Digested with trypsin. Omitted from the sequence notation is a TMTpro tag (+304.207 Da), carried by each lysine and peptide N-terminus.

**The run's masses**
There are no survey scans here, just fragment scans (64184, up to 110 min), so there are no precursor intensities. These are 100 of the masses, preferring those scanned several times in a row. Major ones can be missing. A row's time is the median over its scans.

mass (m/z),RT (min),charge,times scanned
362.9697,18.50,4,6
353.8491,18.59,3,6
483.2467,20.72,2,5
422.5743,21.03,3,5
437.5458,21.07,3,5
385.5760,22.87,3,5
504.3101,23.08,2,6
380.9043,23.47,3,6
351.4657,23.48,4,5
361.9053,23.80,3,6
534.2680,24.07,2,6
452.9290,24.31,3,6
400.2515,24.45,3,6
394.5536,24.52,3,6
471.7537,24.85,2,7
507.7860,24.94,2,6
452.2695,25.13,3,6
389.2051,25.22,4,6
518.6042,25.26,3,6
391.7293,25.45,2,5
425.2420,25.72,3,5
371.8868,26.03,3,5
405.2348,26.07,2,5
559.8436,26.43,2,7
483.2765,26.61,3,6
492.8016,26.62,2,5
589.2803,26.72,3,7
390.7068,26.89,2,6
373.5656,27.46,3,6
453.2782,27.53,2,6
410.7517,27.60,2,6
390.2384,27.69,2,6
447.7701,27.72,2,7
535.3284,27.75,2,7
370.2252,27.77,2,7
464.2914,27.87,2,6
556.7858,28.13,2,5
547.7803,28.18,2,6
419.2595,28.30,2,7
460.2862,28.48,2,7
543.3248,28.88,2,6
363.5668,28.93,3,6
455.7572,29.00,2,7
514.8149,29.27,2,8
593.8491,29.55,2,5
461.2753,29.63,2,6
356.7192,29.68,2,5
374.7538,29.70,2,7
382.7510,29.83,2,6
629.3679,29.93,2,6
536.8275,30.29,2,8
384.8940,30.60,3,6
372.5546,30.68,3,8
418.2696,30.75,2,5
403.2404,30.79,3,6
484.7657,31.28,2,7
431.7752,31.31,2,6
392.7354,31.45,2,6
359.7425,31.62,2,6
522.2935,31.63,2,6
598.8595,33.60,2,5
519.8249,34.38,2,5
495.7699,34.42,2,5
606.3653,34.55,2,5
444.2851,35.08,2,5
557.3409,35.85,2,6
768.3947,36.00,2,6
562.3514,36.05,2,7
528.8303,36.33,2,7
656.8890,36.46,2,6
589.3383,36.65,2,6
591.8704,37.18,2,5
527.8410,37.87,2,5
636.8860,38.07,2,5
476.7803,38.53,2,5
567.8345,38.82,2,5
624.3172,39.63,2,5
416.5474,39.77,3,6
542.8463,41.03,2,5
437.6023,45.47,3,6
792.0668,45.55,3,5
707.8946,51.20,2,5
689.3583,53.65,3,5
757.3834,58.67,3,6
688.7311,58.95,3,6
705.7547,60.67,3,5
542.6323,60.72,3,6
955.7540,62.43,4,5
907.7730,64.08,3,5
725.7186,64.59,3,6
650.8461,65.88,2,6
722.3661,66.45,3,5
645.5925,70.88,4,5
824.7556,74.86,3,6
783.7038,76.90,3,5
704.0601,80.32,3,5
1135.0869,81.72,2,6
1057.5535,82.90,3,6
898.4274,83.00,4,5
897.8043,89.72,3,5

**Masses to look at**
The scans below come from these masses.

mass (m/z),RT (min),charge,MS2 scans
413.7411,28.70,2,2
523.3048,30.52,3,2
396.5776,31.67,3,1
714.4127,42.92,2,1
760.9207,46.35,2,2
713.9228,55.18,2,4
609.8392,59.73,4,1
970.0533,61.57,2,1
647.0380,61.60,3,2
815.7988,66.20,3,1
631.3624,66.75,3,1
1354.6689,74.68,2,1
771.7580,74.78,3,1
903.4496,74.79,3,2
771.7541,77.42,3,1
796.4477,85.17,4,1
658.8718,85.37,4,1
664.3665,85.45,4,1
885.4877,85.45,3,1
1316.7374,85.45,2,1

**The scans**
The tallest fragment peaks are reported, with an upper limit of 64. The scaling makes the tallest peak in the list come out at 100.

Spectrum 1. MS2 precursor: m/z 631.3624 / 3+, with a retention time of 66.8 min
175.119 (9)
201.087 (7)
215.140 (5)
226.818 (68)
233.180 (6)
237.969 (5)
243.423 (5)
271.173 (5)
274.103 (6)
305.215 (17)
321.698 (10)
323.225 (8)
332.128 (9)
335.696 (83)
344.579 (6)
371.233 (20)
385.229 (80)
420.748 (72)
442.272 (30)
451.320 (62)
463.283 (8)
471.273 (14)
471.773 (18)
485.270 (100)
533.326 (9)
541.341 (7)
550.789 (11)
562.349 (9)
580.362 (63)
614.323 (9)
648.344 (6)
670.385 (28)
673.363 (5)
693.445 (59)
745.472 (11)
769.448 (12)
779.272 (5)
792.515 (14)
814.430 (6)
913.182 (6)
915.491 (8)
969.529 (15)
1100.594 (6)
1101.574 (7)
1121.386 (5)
What each peak is:
451.320: y1 +K
580.362: y2 +E
693.445: y3 +I
792.515: y4 +V
442.272: b1 +H
541.341: b2 +V
271.173: b2 2+
670.385: b3 +Q[Deamidated]
335.696: b3 2+
769.448: b4 +V
385.229: b4 2+
420.748: b5 2+ +A
969.529: b6 +E
485.270: b6 2+
550.789: b7 2+ +M
562.349: y2-H2O
201.087: internal-AE
332.128: internal-AEM
305.215: intact tag
ID: HVQ[Deamidated]VAEMVIEK
Posterior probability: 99%

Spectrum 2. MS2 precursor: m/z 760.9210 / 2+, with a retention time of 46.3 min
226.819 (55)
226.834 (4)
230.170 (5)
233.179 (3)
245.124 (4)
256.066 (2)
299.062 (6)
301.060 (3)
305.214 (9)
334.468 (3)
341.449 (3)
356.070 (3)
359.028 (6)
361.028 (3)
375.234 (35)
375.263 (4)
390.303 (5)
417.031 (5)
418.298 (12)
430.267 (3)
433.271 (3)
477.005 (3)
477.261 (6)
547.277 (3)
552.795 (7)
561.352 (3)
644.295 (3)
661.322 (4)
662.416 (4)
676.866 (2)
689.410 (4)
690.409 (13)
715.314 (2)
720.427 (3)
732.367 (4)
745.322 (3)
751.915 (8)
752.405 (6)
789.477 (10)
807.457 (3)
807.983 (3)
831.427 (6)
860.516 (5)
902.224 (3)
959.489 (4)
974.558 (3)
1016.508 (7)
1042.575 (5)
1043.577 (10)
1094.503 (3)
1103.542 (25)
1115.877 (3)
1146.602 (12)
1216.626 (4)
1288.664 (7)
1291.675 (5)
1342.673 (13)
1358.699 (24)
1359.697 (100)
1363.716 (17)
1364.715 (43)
What each peak is:
375.234: y3 +ISR
547.277: y5 +GD
661.322: y6 +N
732.367: y7 +A
831.427: y8 +V
959.489: y9 +Q
1016.508: y10 +G
1103.542: y11 +S
418.298: b1 +L
690.409: b4 +SGQ
789.477: b5 +V
860.516: b6 +A
974.558: b7 +N
1146.602: b9 +GD
245.124: y2-NH3
644.295: y6-NH3
390.303: a1
662.416: a4
751.915: prec-H2O 2+
752.405: prec-NH3 2+
305.214: intact tag
ID: LSGQVANGDISR
Posterior probability: 99%

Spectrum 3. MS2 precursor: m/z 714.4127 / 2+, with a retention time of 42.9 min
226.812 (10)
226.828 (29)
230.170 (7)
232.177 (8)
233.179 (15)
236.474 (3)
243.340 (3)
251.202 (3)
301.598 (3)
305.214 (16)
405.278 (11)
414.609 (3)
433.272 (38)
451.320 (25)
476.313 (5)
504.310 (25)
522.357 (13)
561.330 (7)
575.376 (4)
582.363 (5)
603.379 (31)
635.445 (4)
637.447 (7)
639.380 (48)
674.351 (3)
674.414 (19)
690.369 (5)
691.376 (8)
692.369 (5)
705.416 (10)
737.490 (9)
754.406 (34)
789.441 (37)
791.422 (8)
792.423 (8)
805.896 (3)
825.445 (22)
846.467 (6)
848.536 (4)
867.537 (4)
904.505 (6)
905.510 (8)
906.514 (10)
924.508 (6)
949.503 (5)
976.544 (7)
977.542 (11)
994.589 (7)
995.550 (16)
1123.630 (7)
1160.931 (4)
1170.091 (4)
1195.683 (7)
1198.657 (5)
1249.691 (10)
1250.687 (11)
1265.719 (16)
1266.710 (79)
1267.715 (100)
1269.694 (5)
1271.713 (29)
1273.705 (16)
What each peak is:
451.320: y1 +K
582.363: y2 +M
639.380: y3 +G
754.406: y4 +N[Deamidated]
825.445: y5 +A
924.508: y6 +V
995.550: y7 +A
433.272: b1 +Q
504.310: b2 +A
603.379: b3 +V
674.414: b4 +A
789.441: b5 +N[Deamidated]
846.467: b6 +G
405.278: a1
476.313: a2
305.214: intact tag
ID: QAVAN[Deamidated]GMK
Posterior probability: 99%

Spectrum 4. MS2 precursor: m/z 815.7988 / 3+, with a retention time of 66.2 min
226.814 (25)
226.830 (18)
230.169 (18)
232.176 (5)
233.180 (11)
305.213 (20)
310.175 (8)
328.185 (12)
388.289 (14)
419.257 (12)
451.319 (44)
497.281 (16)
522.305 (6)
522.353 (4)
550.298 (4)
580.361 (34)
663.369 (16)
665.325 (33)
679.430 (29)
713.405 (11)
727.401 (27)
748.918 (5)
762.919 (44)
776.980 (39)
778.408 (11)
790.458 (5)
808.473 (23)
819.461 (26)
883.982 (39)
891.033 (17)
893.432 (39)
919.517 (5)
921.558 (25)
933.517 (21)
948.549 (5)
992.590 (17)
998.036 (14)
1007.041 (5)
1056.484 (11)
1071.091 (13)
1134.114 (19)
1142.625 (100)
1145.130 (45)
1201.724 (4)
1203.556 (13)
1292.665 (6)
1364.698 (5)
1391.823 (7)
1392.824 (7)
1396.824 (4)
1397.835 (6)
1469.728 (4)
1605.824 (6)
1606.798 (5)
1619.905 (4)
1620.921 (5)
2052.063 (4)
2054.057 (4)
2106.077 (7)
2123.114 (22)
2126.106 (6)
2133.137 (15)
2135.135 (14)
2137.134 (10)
What each peak is:
451.319: y1 +K
580.361: y2 +E
679.430: y3 +V
808.473: y4 +E
921.558: y5 +L
992.590: y6 +A
776.980: y8 2+ +KQ
891.033: y10 2+ +ID
948.549: y11 2+ +D
419.257: b1 +N
550.298: b2 +M
665.325: b3 +D
778.408: b4 +I
893.432: b5 +D
663.369: b6 2+ +K
727.401: b7 2+ +Q
762.919: b8 2+ +A
819.461: b9 2+ +L
883.982: b10 2+ +E
933.517: b11 2+ +V
998.036: b12 2+ +E
790.458: y4-H2O
1619.905: b9-H2O
522.305: a2
305.213: intact tag
1620.921: b9-H2O 13C
ID: NMDIDKQALEVEK
Posterior probability: 99%

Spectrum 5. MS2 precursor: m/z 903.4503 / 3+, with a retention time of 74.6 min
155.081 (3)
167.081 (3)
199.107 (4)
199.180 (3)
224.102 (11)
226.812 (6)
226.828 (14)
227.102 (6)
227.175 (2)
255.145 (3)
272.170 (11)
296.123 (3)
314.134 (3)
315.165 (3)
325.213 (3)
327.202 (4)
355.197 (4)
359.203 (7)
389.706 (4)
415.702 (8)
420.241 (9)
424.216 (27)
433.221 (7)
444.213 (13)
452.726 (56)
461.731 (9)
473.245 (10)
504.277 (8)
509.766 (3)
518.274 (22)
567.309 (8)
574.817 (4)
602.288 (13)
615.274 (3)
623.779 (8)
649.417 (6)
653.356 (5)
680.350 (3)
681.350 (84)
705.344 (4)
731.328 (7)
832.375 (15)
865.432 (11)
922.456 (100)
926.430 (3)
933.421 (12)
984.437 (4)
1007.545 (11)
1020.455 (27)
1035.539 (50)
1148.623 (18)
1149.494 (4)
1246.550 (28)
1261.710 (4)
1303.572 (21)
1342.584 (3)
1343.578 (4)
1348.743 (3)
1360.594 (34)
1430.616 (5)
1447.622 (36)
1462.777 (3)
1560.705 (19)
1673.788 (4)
What each peak is:
272.170: y2 +PR
359.203: y3 +S
473.245: y4 +N
602.288: y5 +E
731.328: y6 +E
832.375: y7 +T
933.421: y8 +T
1020.455: y9 +S
1149.494: y10 +E
1246.550: y11 +P
623.779: y11 2+
1303.572: y12 +G
1360.594: y13 +G
1447.622: y14 +S
1560.705: y15 +L
1673.788: y16 +I
420.241: b1 +D
567.309: b2 +F
681.350: b3 +N
865.432: b5 +PS
922.456: b6 +G
1035.539: b7 +I
1148.623: b8 +I
1261.710: b9 +L
1348.743: b10 +S
1462.777: b12 +GG
255.145: y2-NH3
1342.584: y13-H2O
1343.578: y13-NH3
653.356: a3
1007.545: a7
155.081: internal-GP
199.107: internal-PE-CO
199.180: internal-II-CO
227.102: internal-PE
227.175: internal-II
296.123: internal-PES-H2O
314.134: internal-PES
315.165: internal-LSGG
355.197: internal-PSGI
ID: DFNPSGIILSGGPESTTEENSPR
Posterior probability: 99%

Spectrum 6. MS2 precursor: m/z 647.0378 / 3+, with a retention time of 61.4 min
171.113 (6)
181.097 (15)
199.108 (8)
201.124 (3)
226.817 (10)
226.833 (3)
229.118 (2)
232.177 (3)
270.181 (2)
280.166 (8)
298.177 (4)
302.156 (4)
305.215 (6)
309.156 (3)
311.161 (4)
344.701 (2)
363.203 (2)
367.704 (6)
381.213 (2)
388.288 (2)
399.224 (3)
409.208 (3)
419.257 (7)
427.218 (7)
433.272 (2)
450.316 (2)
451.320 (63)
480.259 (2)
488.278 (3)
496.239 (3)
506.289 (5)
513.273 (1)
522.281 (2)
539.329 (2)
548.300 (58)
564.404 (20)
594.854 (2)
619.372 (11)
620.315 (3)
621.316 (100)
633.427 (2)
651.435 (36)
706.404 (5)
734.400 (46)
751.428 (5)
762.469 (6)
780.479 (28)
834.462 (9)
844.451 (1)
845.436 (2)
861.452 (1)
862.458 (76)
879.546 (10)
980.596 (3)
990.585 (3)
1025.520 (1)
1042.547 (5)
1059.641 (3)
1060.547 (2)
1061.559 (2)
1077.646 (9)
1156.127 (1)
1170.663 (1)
What each peak is:
451.320: y1 +K
564.404: y2 +L
651.435: y3 +S
780.479: y4 +E
879.546: y5 +V
980.596: y6 +T
1077.646: y7 +P
539.329: y7 2+
419.257: b1 +N
506.289: b2 +S
621.316: b3 +D
734.400: b4 +I
862.458: b5 +Q
633.427: y3-H2O
762.469: y4-H2O
1059.641: y7-H2O
488.278: b2-H2O
844.451: b5-H2O
845.436: b5-NH3
1042.547: b7-H2O
706.404: a4
834.462: a5
171.113: internal-PT-CO
181.097: internal-PT-H2O
199.108: internal-PT
201.124: internal-TV
229.118: internal-DI
280.166: internal-PTV-H2O
298.177: internal-PTV
427.218: internal-PTVE
305.215: intact tag
ID: NSDIQPTVESLK
Posterior probability: 99%

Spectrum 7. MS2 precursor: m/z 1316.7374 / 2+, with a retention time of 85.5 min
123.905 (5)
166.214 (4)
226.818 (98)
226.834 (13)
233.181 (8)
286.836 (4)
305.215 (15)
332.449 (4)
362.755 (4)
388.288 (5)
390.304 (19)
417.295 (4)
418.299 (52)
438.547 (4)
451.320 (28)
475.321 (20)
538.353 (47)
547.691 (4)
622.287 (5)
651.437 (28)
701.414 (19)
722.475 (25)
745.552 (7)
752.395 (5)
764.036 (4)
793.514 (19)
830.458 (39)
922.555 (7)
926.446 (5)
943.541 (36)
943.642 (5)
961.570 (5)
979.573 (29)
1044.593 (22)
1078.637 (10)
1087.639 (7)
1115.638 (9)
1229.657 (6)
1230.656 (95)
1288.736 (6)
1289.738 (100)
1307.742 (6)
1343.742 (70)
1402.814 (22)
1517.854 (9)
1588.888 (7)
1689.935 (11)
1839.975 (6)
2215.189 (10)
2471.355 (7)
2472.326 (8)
What each peak is:
451.320: y1 +K
538.353: y2 +S
651.437: y3 +L
722.475: y4 +A
793.514: y5 +A
922.555: y6 +E
979.573: y7 +G
1078.637: y8 +V
1289.738: y10 +PN
1402.814: y11 +I
1517.854: y12 +D
1588.888: y13 +A
1689.935: y14 +T
2215.189: y19
418.299: b1 +L
475.321: b2 +G
701.414: b4 +PE
830.458: b5 +E
943.541: b6 +I
1044.593: b7 +T
1115.638: b8 +A
1230.656: b9 +D
1343.742: b10 +I
1839.975: b15
961.570: y7-H2O
390.304: a1
1087.639: a8
1307.742: prec-H2O 2+
305.215: intact tag
ID: LGPEEITADIPNVGEAALSK
Posterior probability: 99%

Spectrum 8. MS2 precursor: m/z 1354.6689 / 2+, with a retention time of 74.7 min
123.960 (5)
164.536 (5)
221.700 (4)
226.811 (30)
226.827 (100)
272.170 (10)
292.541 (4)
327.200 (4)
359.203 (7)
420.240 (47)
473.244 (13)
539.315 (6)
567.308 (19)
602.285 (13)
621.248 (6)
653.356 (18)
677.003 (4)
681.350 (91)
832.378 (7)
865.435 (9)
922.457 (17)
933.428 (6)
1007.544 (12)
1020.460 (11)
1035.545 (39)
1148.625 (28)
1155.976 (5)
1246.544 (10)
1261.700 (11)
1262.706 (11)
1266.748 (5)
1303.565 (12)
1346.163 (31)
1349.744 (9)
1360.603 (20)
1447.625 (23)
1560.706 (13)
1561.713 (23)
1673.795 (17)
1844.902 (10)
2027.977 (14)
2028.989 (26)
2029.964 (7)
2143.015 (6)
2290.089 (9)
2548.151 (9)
Same neutral mass as scan 5, at another charge and at about the same time. Shared peaks include scan 5's y8, y9, y11, y12, y13, y14, y15 and y16.
What each peak is:
272.170: y2 +PR
359.203: y3 +S
473.244: y4 +N
602.285: y5 +E
832.378: y7 +TE
933.428: y8 +T
1020.460: y9 +S
1246.544: y11 +PE
1303.565: y12 +G
1360.603: y13 +G
1447.625: y14 +S
1560.706: y15 +L
1673.795: y16 +I
2027.977: y20
420.240: b1 +D
567.308: b2 +F
681.350: b3 +N
865.435: b5 +PS
922.457: b6 +G
1035.545: b7 +I
1148.625: b8 +I
1261.700: b9 +L
539.315: a2
653.356: a3
1007.544: a7
1346.163: prec-NH3 2+
1262.706: b9 13C
1561.713: y15 13C
2028.989: y20 13C
ID: DFNPSGIILSGGPESTTEENSPR
Posterior probability: 99%

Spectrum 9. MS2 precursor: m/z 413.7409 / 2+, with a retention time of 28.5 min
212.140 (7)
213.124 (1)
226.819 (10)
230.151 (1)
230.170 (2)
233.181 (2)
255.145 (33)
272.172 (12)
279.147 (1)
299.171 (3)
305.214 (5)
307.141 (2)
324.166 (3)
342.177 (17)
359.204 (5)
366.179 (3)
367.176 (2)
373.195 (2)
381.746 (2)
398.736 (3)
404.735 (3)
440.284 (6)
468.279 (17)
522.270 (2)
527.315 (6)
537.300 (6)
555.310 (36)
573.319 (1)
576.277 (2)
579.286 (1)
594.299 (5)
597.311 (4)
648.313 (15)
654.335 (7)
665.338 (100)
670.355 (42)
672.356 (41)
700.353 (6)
What each peak is: none
ID: none found

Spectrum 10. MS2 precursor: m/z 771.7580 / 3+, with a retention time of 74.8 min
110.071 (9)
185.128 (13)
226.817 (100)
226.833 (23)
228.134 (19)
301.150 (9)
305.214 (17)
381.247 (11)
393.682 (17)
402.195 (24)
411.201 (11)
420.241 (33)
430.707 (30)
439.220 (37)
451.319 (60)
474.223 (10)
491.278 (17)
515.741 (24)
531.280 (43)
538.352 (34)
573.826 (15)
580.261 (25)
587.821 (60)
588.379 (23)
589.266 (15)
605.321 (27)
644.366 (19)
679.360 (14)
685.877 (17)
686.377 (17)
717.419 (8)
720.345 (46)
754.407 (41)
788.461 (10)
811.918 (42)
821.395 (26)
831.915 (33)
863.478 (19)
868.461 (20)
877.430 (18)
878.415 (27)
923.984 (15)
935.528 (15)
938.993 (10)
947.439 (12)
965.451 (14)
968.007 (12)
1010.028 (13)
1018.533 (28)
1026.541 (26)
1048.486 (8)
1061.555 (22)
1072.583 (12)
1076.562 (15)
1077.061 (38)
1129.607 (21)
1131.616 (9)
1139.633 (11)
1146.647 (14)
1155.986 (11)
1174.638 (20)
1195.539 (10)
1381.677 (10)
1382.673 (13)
What each peak is:
451.319: y1 +K
538.352: y2 +S
863.478: y5 +D[Dehydrated]DL
1026.541: y6 +Y
1139.633: y7 +I
420.241: b1 +D
877.430: b5
439.220: b5 2+
1061.555: b7 +AL
531.280: b7 2+
1174.638: b8 +I
587.821: b8 2+
644.366: b9 2+ +I
831.915: b12 2+ +YD[Dehydrated]D
938.993: y14-NH3 2+
430.707: b5-NH3 2+
1146.647: a8
305.214: intact tag
ID: DRGEDALIIYD[Dehydrated]DLSK
Posterior probability: 45%
Runners-up: DRGEDALIIYDD[Dehydrated]LSK, 45%
The doubt is over which residue is modified.

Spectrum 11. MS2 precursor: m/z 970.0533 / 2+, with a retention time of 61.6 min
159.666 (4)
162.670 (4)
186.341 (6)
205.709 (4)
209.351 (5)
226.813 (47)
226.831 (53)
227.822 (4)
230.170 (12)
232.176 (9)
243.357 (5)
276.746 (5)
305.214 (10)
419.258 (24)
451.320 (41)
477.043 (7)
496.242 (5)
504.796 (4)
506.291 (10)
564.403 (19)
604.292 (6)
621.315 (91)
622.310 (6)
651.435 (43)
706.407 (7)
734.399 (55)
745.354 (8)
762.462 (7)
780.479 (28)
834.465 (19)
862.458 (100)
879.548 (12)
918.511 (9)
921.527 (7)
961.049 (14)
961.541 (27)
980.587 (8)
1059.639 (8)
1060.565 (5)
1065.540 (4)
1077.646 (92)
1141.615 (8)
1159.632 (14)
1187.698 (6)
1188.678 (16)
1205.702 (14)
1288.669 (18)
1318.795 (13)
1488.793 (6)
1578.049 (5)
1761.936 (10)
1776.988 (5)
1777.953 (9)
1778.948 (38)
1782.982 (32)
Same neutral mass as scan 6, at another charge and at about the same time. Recurring here: that scan's b5, y1, y2, y3, y4, y5, y6 and y7.
What each peak is:
451.320: y1 +K
564.403: y2 +L
651.435: y3 +S
780.479: y4 +E
879.548: y5 +V
980.587: y6 +T
1077.646: y7 +P
1205.702: y8 +Q
1318.795: y9 +I
419.258: b1 +N
506.291: b2 +S
621.315: b3 +D
734.399: b4 +I
862.458: b5 +Q
1060.565: b7 +PT
1159.632: b8 +V
1288.669: b9 +E
1488.793: b11 +SL
762.462: y4-H2O
1059.639: y7-H2O
1187.698: y8-H2O
1188.678: y8-NH3
604.292: b3-NH3
1141.615: b8-H2O
706.407: a4
834.465: a5
961.049: prec-H2O 2+
961.541: prec-NH3 2+
305.214: intact tag
ID: NSDIQPTVESLK
Posterior probability: 99%

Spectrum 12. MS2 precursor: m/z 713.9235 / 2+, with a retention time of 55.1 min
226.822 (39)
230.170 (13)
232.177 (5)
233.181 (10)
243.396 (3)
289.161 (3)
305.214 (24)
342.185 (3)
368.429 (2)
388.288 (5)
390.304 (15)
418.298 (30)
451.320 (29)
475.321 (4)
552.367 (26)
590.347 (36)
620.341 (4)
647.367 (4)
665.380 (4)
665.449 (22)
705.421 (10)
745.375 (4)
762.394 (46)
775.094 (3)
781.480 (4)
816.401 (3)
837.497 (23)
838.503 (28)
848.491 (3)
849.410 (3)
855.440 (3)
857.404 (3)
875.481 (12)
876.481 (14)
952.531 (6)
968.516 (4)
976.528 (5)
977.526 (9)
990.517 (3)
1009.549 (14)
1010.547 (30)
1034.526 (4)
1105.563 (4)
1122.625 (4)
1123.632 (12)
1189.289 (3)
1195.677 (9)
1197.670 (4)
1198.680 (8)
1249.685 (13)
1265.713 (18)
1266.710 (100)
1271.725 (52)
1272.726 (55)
What each peak is:
451.320: y1 +K
552.367: y2 +T
665.449: y3 +I
837.497: y5 +GD
952.531: y6 +D
1009.549: y7 +G
418.298: b1 +L
475.321: b2 +G
590.347: b3 +D
647.367: b4 +G
762.394: b5 +D
875.481: b6 +I
976.528: b7 +T
390.304: a1
305.214: intact tag
ID: LGDGDITK
Posterior probability: 99%

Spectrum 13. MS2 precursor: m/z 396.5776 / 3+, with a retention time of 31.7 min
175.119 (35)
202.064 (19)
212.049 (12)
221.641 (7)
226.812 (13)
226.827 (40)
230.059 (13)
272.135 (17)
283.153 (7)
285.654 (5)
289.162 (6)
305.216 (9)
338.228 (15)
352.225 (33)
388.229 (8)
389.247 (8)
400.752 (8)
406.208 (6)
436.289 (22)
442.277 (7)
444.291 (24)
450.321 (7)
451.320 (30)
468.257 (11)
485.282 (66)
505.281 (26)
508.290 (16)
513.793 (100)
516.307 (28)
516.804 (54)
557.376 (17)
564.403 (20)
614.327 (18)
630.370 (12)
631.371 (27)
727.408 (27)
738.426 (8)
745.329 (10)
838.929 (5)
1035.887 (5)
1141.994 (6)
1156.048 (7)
What each peak is:
175.119: y1 +R
289.162: y2 +N
388.229: y3 +V
485.282: y4 +P
614.327: y5 +E
727.408: y6 +I
352.225: b3 2+ +RIE
400.752: b4 2+ +P
272.135: y2-NH3
468.257: y4-NH3
557.376: b2-NH3
305.216: intact tag
ID: RIEPVNR
Posterior probability: 99%

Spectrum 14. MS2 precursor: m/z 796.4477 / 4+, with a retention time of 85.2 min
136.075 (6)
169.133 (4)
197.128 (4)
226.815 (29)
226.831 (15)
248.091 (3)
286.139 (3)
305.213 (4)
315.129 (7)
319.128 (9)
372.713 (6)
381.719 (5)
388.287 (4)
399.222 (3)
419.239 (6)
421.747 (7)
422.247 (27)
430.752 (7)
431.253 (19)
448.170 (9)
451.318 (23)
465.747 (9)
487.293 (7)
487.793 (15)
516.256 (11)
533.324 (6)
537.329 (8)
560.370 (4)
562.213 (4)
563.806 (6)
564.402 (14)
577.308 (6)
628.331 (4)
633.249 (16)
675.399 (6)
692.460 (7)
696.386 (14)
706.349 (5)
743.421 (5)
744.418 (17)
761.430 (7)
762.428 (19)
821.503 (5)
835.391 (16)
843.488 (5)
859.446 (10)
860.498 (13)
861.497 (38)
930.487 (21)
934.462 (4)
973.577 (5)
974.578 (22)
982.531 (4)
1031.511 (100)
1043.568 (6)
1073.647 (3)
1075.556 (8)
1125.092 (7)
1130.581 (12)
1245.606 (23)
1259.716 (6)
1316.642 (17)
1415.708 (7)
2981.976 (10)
What each peak is:
451.318: y1 +K
564.402: y2 +L
692.460: y3 +Q
821.503: y4 +E
533.324: b2 +EV
696.386: b3 +Y
859.446: b4 +Y
930.487: b5 +A
1043.568: b6 +L
982.531: b11 2+
1075.556: b13 2+ +EG
1125.092: b14 2+ +V
1073.647: y7-NH3
537.329: y7-NH3 2+
136.075: Imm-Y
305.213: intact tag
ID: EVYYALTEEEKEGVLEQLK
Posterior probability: 99%
Likely co-fragmented peptide: VGVDSVLVADVPVEESAPFR [z=3] - y3 419.239, b3 560.370, y5 577.308, b4 675.399, y6 706.349, b5 762.428, y7 835.391, b6 861.497, y8 934.462, b7 974.578, y9 1031.511, y10 1130.581, y11 1245.606, b10 1259.716, y12 1316.642, y13 1415.708

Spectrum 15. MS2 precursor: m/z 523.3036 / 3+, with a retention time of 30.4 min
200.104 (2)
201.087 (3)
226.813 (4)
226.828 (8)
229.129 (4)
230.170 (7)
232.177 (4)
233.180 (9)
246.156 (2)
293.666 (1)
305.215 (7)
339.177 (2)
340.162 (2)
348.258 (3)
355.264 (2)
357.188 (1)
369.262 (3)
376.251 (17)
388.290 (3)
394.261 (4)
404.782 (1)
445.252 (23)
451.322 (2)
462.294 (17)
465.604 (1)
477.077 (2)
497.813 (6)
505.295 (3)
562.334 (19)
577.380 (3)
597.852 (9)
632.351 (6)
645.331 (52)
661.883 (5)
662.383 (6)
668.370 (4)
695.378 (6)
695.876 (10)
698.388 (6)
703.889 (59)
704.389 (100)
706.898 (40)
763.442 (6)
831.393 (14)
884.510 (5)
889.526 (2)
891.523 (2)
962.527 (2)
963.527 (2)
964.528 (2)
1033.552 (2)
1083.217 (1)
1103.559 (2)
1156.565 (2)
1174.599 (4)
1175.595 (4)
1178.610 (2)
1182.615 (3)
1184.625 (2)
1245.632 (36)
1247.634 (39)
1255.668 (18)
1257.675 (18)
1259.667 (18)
What each peak is:
246.156: y2 +AR
445.252: y4 +AQ
645.331: y6 +AE
831.393: y8 +AD
369.262: b1 2+ +K
404.782: b2 2+ +A
462.294: b3 2+ +D
497.813: b4 2+ +A
562.334: b5 2+ +E
597.852: b6 2+ +A
661.883: b7 2+ +Q
229.129: y2-NH3
357.188: y3-NH3
305.215: intact tag
662.383: b7 2+ 13C
ID: KADAEAQAR
Posterior probability: 95%

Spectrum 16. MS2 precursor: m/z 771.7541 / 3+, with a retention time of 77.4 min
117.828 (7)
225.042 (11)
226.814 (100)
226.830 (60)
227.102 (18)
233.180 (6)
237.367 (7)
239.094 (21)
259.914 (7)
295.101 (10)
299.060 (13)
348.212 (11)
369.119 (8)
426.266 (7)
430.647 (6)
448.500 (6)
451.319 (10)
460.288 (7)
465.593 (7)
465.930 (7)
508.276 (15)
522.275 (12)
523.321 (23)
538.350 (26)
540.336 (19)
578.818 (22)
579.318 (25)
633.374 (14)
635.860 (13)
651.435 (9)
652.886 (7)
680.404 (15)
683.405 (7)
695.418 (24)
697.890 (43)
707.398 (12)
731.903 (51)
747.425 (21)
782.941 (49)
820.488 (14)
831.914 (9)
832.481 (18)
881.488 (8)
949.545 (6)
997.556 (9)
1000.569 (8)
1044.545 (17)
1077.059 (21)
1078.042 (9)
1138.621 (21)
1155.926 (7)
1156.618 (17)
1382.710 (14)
What each peak is:
451.319: y1 +K
538.350: y2 +S
651.435: y3 +L
881.488: y5 +DD
1044.545: y6 +Y
579.318: y7 2+ +I
635.860: y8 2+ +I
633.374: b3 +DRG
522.275: b7 2+
1156.618: b8 +I
578.818: b8 2+
831.914: b12 2+
683.405: y9-H2O 2+
1138.621: b8-H2O
ID: DRGED[Dehydrated]ALIIYDDLSK
Posterior probability: 35%
Runners-up: D[Dehydrated]RGEDALIIYDDLSK, 30%; DRGE[Dehydrated]DALIIYDDLSK, 20%
The doubt is over which residue is modified.

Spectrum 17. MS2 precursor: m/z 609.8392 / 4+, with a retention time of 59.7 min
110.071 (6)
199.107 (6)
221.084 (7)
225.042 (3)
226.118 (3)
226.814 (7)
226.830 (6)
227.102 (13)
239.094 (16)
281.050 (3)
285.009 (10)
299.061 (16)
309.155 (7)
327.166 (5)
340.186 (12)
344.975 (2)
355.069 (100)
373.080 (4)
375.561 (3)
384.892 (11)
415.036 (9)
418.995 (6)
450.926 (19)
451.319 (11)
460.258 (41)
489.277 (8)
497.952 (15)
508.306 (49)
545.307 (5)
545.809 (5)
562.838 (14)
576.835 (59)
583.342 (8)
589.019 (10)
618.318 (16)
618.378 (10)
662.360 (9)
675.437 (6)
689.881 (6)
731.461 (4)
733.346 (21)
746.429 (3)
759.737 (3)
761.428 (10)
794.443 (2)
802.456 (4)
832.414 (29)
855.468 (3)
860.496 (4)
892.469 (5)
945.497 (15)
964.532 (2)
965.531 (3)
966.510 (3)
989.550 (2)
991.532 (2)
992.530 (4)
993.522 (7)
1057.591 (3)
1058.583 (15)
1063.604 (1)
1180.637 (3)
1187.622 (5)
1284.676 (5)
What each peak is:
489.277: y4
618.318: y5 +E
733.346: y6 +D
832.414: y7 +V
945.497: y8 +I
1058.583: y9 +L
1187.622: y10 +E
1284.676: y11 +P
508.306: b3 2+ +KYD
576.835: b4 2+ +H
384.892: b4 3+
689.881: b6 2+ +PE
460.258: b6 3+
746.429: b7 2+ +L
497.952: b7 3+
965.531: b11-H2O 2+
199.107: internal-PE-CO
227.102: internal-PE
340.186: internal-PEL
110.071: Imm-H
ID: KYDHPELIVDESNLR
Posterior probability: 99%

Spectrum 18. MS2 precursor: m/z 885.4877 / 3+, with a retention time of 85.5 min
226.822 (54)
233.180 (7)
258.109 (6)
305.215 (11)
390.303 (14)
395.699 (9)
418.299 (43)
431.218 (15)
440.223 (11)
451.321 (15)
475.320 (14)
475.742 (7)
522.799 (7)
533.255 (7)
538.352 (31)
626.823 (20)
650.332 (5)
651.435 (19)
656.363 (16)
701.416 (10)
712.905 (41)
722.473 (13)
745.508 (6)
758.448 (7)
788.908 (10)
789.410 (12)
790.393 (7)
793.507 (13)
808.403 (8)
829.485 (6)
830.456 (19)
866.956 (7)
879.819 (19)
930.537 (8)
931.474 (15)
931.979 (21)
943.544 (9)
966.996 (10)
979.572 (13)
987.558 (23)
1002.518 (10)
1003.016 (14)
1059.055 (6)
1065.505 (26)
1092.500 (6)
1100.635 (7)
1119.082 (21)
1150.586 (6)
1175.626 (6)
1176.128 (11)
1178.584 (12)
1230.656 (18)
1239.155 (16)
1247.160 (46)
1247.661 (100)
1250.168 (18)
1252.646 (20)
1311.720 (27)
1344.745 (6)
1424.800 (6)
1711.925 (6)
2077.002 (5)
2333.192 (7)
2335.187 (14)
What each peak is: none
ID: unidentified

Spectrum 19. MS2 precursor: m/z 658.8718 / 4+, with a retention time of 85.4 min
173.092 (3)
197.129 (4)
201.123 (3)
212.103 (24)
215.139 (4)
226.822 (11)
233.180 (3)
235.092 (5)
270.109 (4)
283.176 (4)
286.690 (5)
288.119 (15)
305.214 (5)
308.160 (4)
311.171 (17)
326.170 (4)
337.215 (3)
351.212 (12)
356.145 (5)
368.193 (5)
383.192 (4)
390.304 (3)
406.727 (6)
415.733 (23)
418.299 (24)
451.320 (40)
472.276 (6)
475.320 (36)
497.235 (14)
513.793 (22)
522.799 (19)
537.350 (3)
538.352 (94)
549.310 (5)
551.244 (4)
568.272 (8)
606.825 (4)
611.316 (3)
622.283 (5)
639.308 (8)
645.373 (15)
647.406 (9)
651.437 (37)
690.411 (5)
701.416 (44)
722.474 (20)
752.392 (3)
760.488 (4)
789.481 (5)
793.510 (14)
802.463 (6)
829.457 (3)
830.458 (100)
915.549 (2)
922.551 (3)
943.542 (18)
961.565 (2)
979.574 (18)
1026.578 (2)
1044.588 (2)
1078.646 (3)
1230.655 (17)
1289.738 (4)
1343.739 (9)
Same neutral mass as scan 7, in a different charge state and at about the same time. Recurring here: that scan's y2, y3, y4, y5, y6, y7, y8 and y10.
What each peak is:
451.320: y1 +K
538.352: y2 +S
651.437: y3 +L
722.474: y4 +A
793.510: y5 +A
922.551: y6 +E
979.574: y7 +G
1078.646: y8 +V
1289.738: y10 +PN
645.373: y10 2+
418.299: b1 +L
475.320: b2 +G
701.416: b4 +PE
830.458: b5 +E
943.542: b6 +I
1044.588: b7 +T
1230.655: b9 +AD
1343.739: b10 +I
961.565: y7-H2O
1026.578: b7-H2O
390.304: a1
802.463: a5
915.549: a6
173.092: internal-TA
197.129: internal-IT-H2O
201.123: internal-LS
212.103: internal-PN
215.139: internal-IT
270.109: internal-TAD-H2O
288.119: internal-TAD
311.171: internal-PNV
326.170: internal-DIP
356.145: internal-PEE
368.193: internal-PNVG
497.235: internal-PNVGE
568.272: internal-PNVGEA
305.214: intact tag
ID: LGPEEITADIPNVGEAALSK
Posterior probability: 99%

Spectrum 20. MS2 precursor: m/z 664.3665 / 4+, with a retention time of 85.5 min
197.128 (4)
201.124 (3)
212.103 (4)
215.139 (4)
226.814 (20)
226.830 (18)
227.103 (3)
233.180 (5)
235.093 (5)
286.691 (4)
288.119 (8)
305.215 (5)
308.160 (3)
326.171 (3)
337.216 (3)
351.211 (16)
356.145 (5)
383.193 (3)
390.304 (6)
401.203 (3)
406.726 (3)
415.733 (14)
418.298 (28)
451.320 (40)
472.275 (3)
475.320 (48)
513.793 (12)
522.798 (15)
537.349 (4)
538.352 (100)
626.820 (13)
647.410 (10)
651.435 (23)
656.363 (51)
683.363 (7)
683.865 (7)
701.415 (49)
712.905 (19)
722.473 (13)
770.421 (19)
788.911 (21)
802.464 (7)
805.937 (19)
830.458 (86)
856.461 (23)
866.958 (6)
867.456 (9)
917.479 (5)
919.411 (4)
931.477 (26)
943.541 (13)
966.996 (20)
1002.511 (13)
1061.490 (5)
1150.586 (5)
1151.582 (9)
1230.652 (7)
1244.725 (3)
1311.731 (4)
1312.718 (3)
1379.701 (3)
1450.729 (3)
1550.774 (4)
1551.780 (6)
Compared with scan 7, this peptide measures about 21.98 Da heavier. Recurring here: that scan's b4, b5, b6, b9, y1, y2, y3 and y4. Moved by the same mass: scan 7's y10 to 1311.731.
What each peak is:
451.320: y1 +K
538.352: y2 +S
651.435: y3 +L
722.473: y4 +A
1311.731: y10
656.363: y10 2+
712.905: y11 2+ +I
770.421: y12 2+ +D
805.937: y13 2+ +A
856.461: y14 2+ +T
418.298: b1 +L
475.320: b2 +G
701.415: b4 +PE
830.458: b5 +E
943.541: b6 +I
1230.652: b9 +TAD
390.304: a1
802.464: a5
197.128: internal-IT-H2O
201.124: internal-LS
212.103: internal-PN
215.139: internal-IT
227.103: internal-PE
288.119: internal-TAD
326.171: internal-DIP
356.145: internal-PEE
401.203: internal-ITAD
305.215: intact tag
ID: LGPEEITADIPNVGEAALSK + a sodium ion in place of a proton (+21.982 Da) (site open)
Posterior probability: 90%

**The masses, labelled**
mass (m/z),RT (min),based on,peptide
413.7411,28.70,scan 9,unknown
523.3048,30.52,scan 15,KADAEAQAR
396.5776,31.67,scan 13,RIEPVNR
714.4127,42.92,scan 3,QAVAN[Deamidated]GMK
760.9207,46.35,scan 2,LSGQVANGDISR
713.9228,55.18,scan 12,LGDGDITK
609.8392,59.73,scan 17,KYDHPELIVDESNLR
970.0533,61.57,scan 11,NSDIQPTVESLK
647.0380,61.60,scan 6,NSDIQPTVESLK
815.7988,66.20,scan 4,NMDIDKQALEVEK
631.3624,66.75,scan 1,HVQ[Deamidated]VAEMVIEK
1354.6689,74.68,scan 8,DFNPSGIILSGGPESTTEENSPR
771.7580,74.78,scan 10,DRGEDALIIYD[Dehydrated]DLSK (site uncertain)
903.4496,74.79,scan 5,DFNPSGIILSGGPESTTEENSPR
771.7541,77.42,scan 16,DRGED[Dehydrated]ALIIYDDLSK (site uncertain)
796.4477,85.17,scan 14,EVYYALTEEEKEGVLEQLK
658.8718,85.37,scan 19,LGPEEITADIPNVGEAALSK
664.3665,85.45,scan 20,LGPEEITADIPNVGEAALSK + a sodium ion in place of a proton (+21.982 Da) (site open)
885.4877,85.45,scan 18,unknown
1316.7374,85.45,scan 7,LGPEEITADIPNVGEAALSK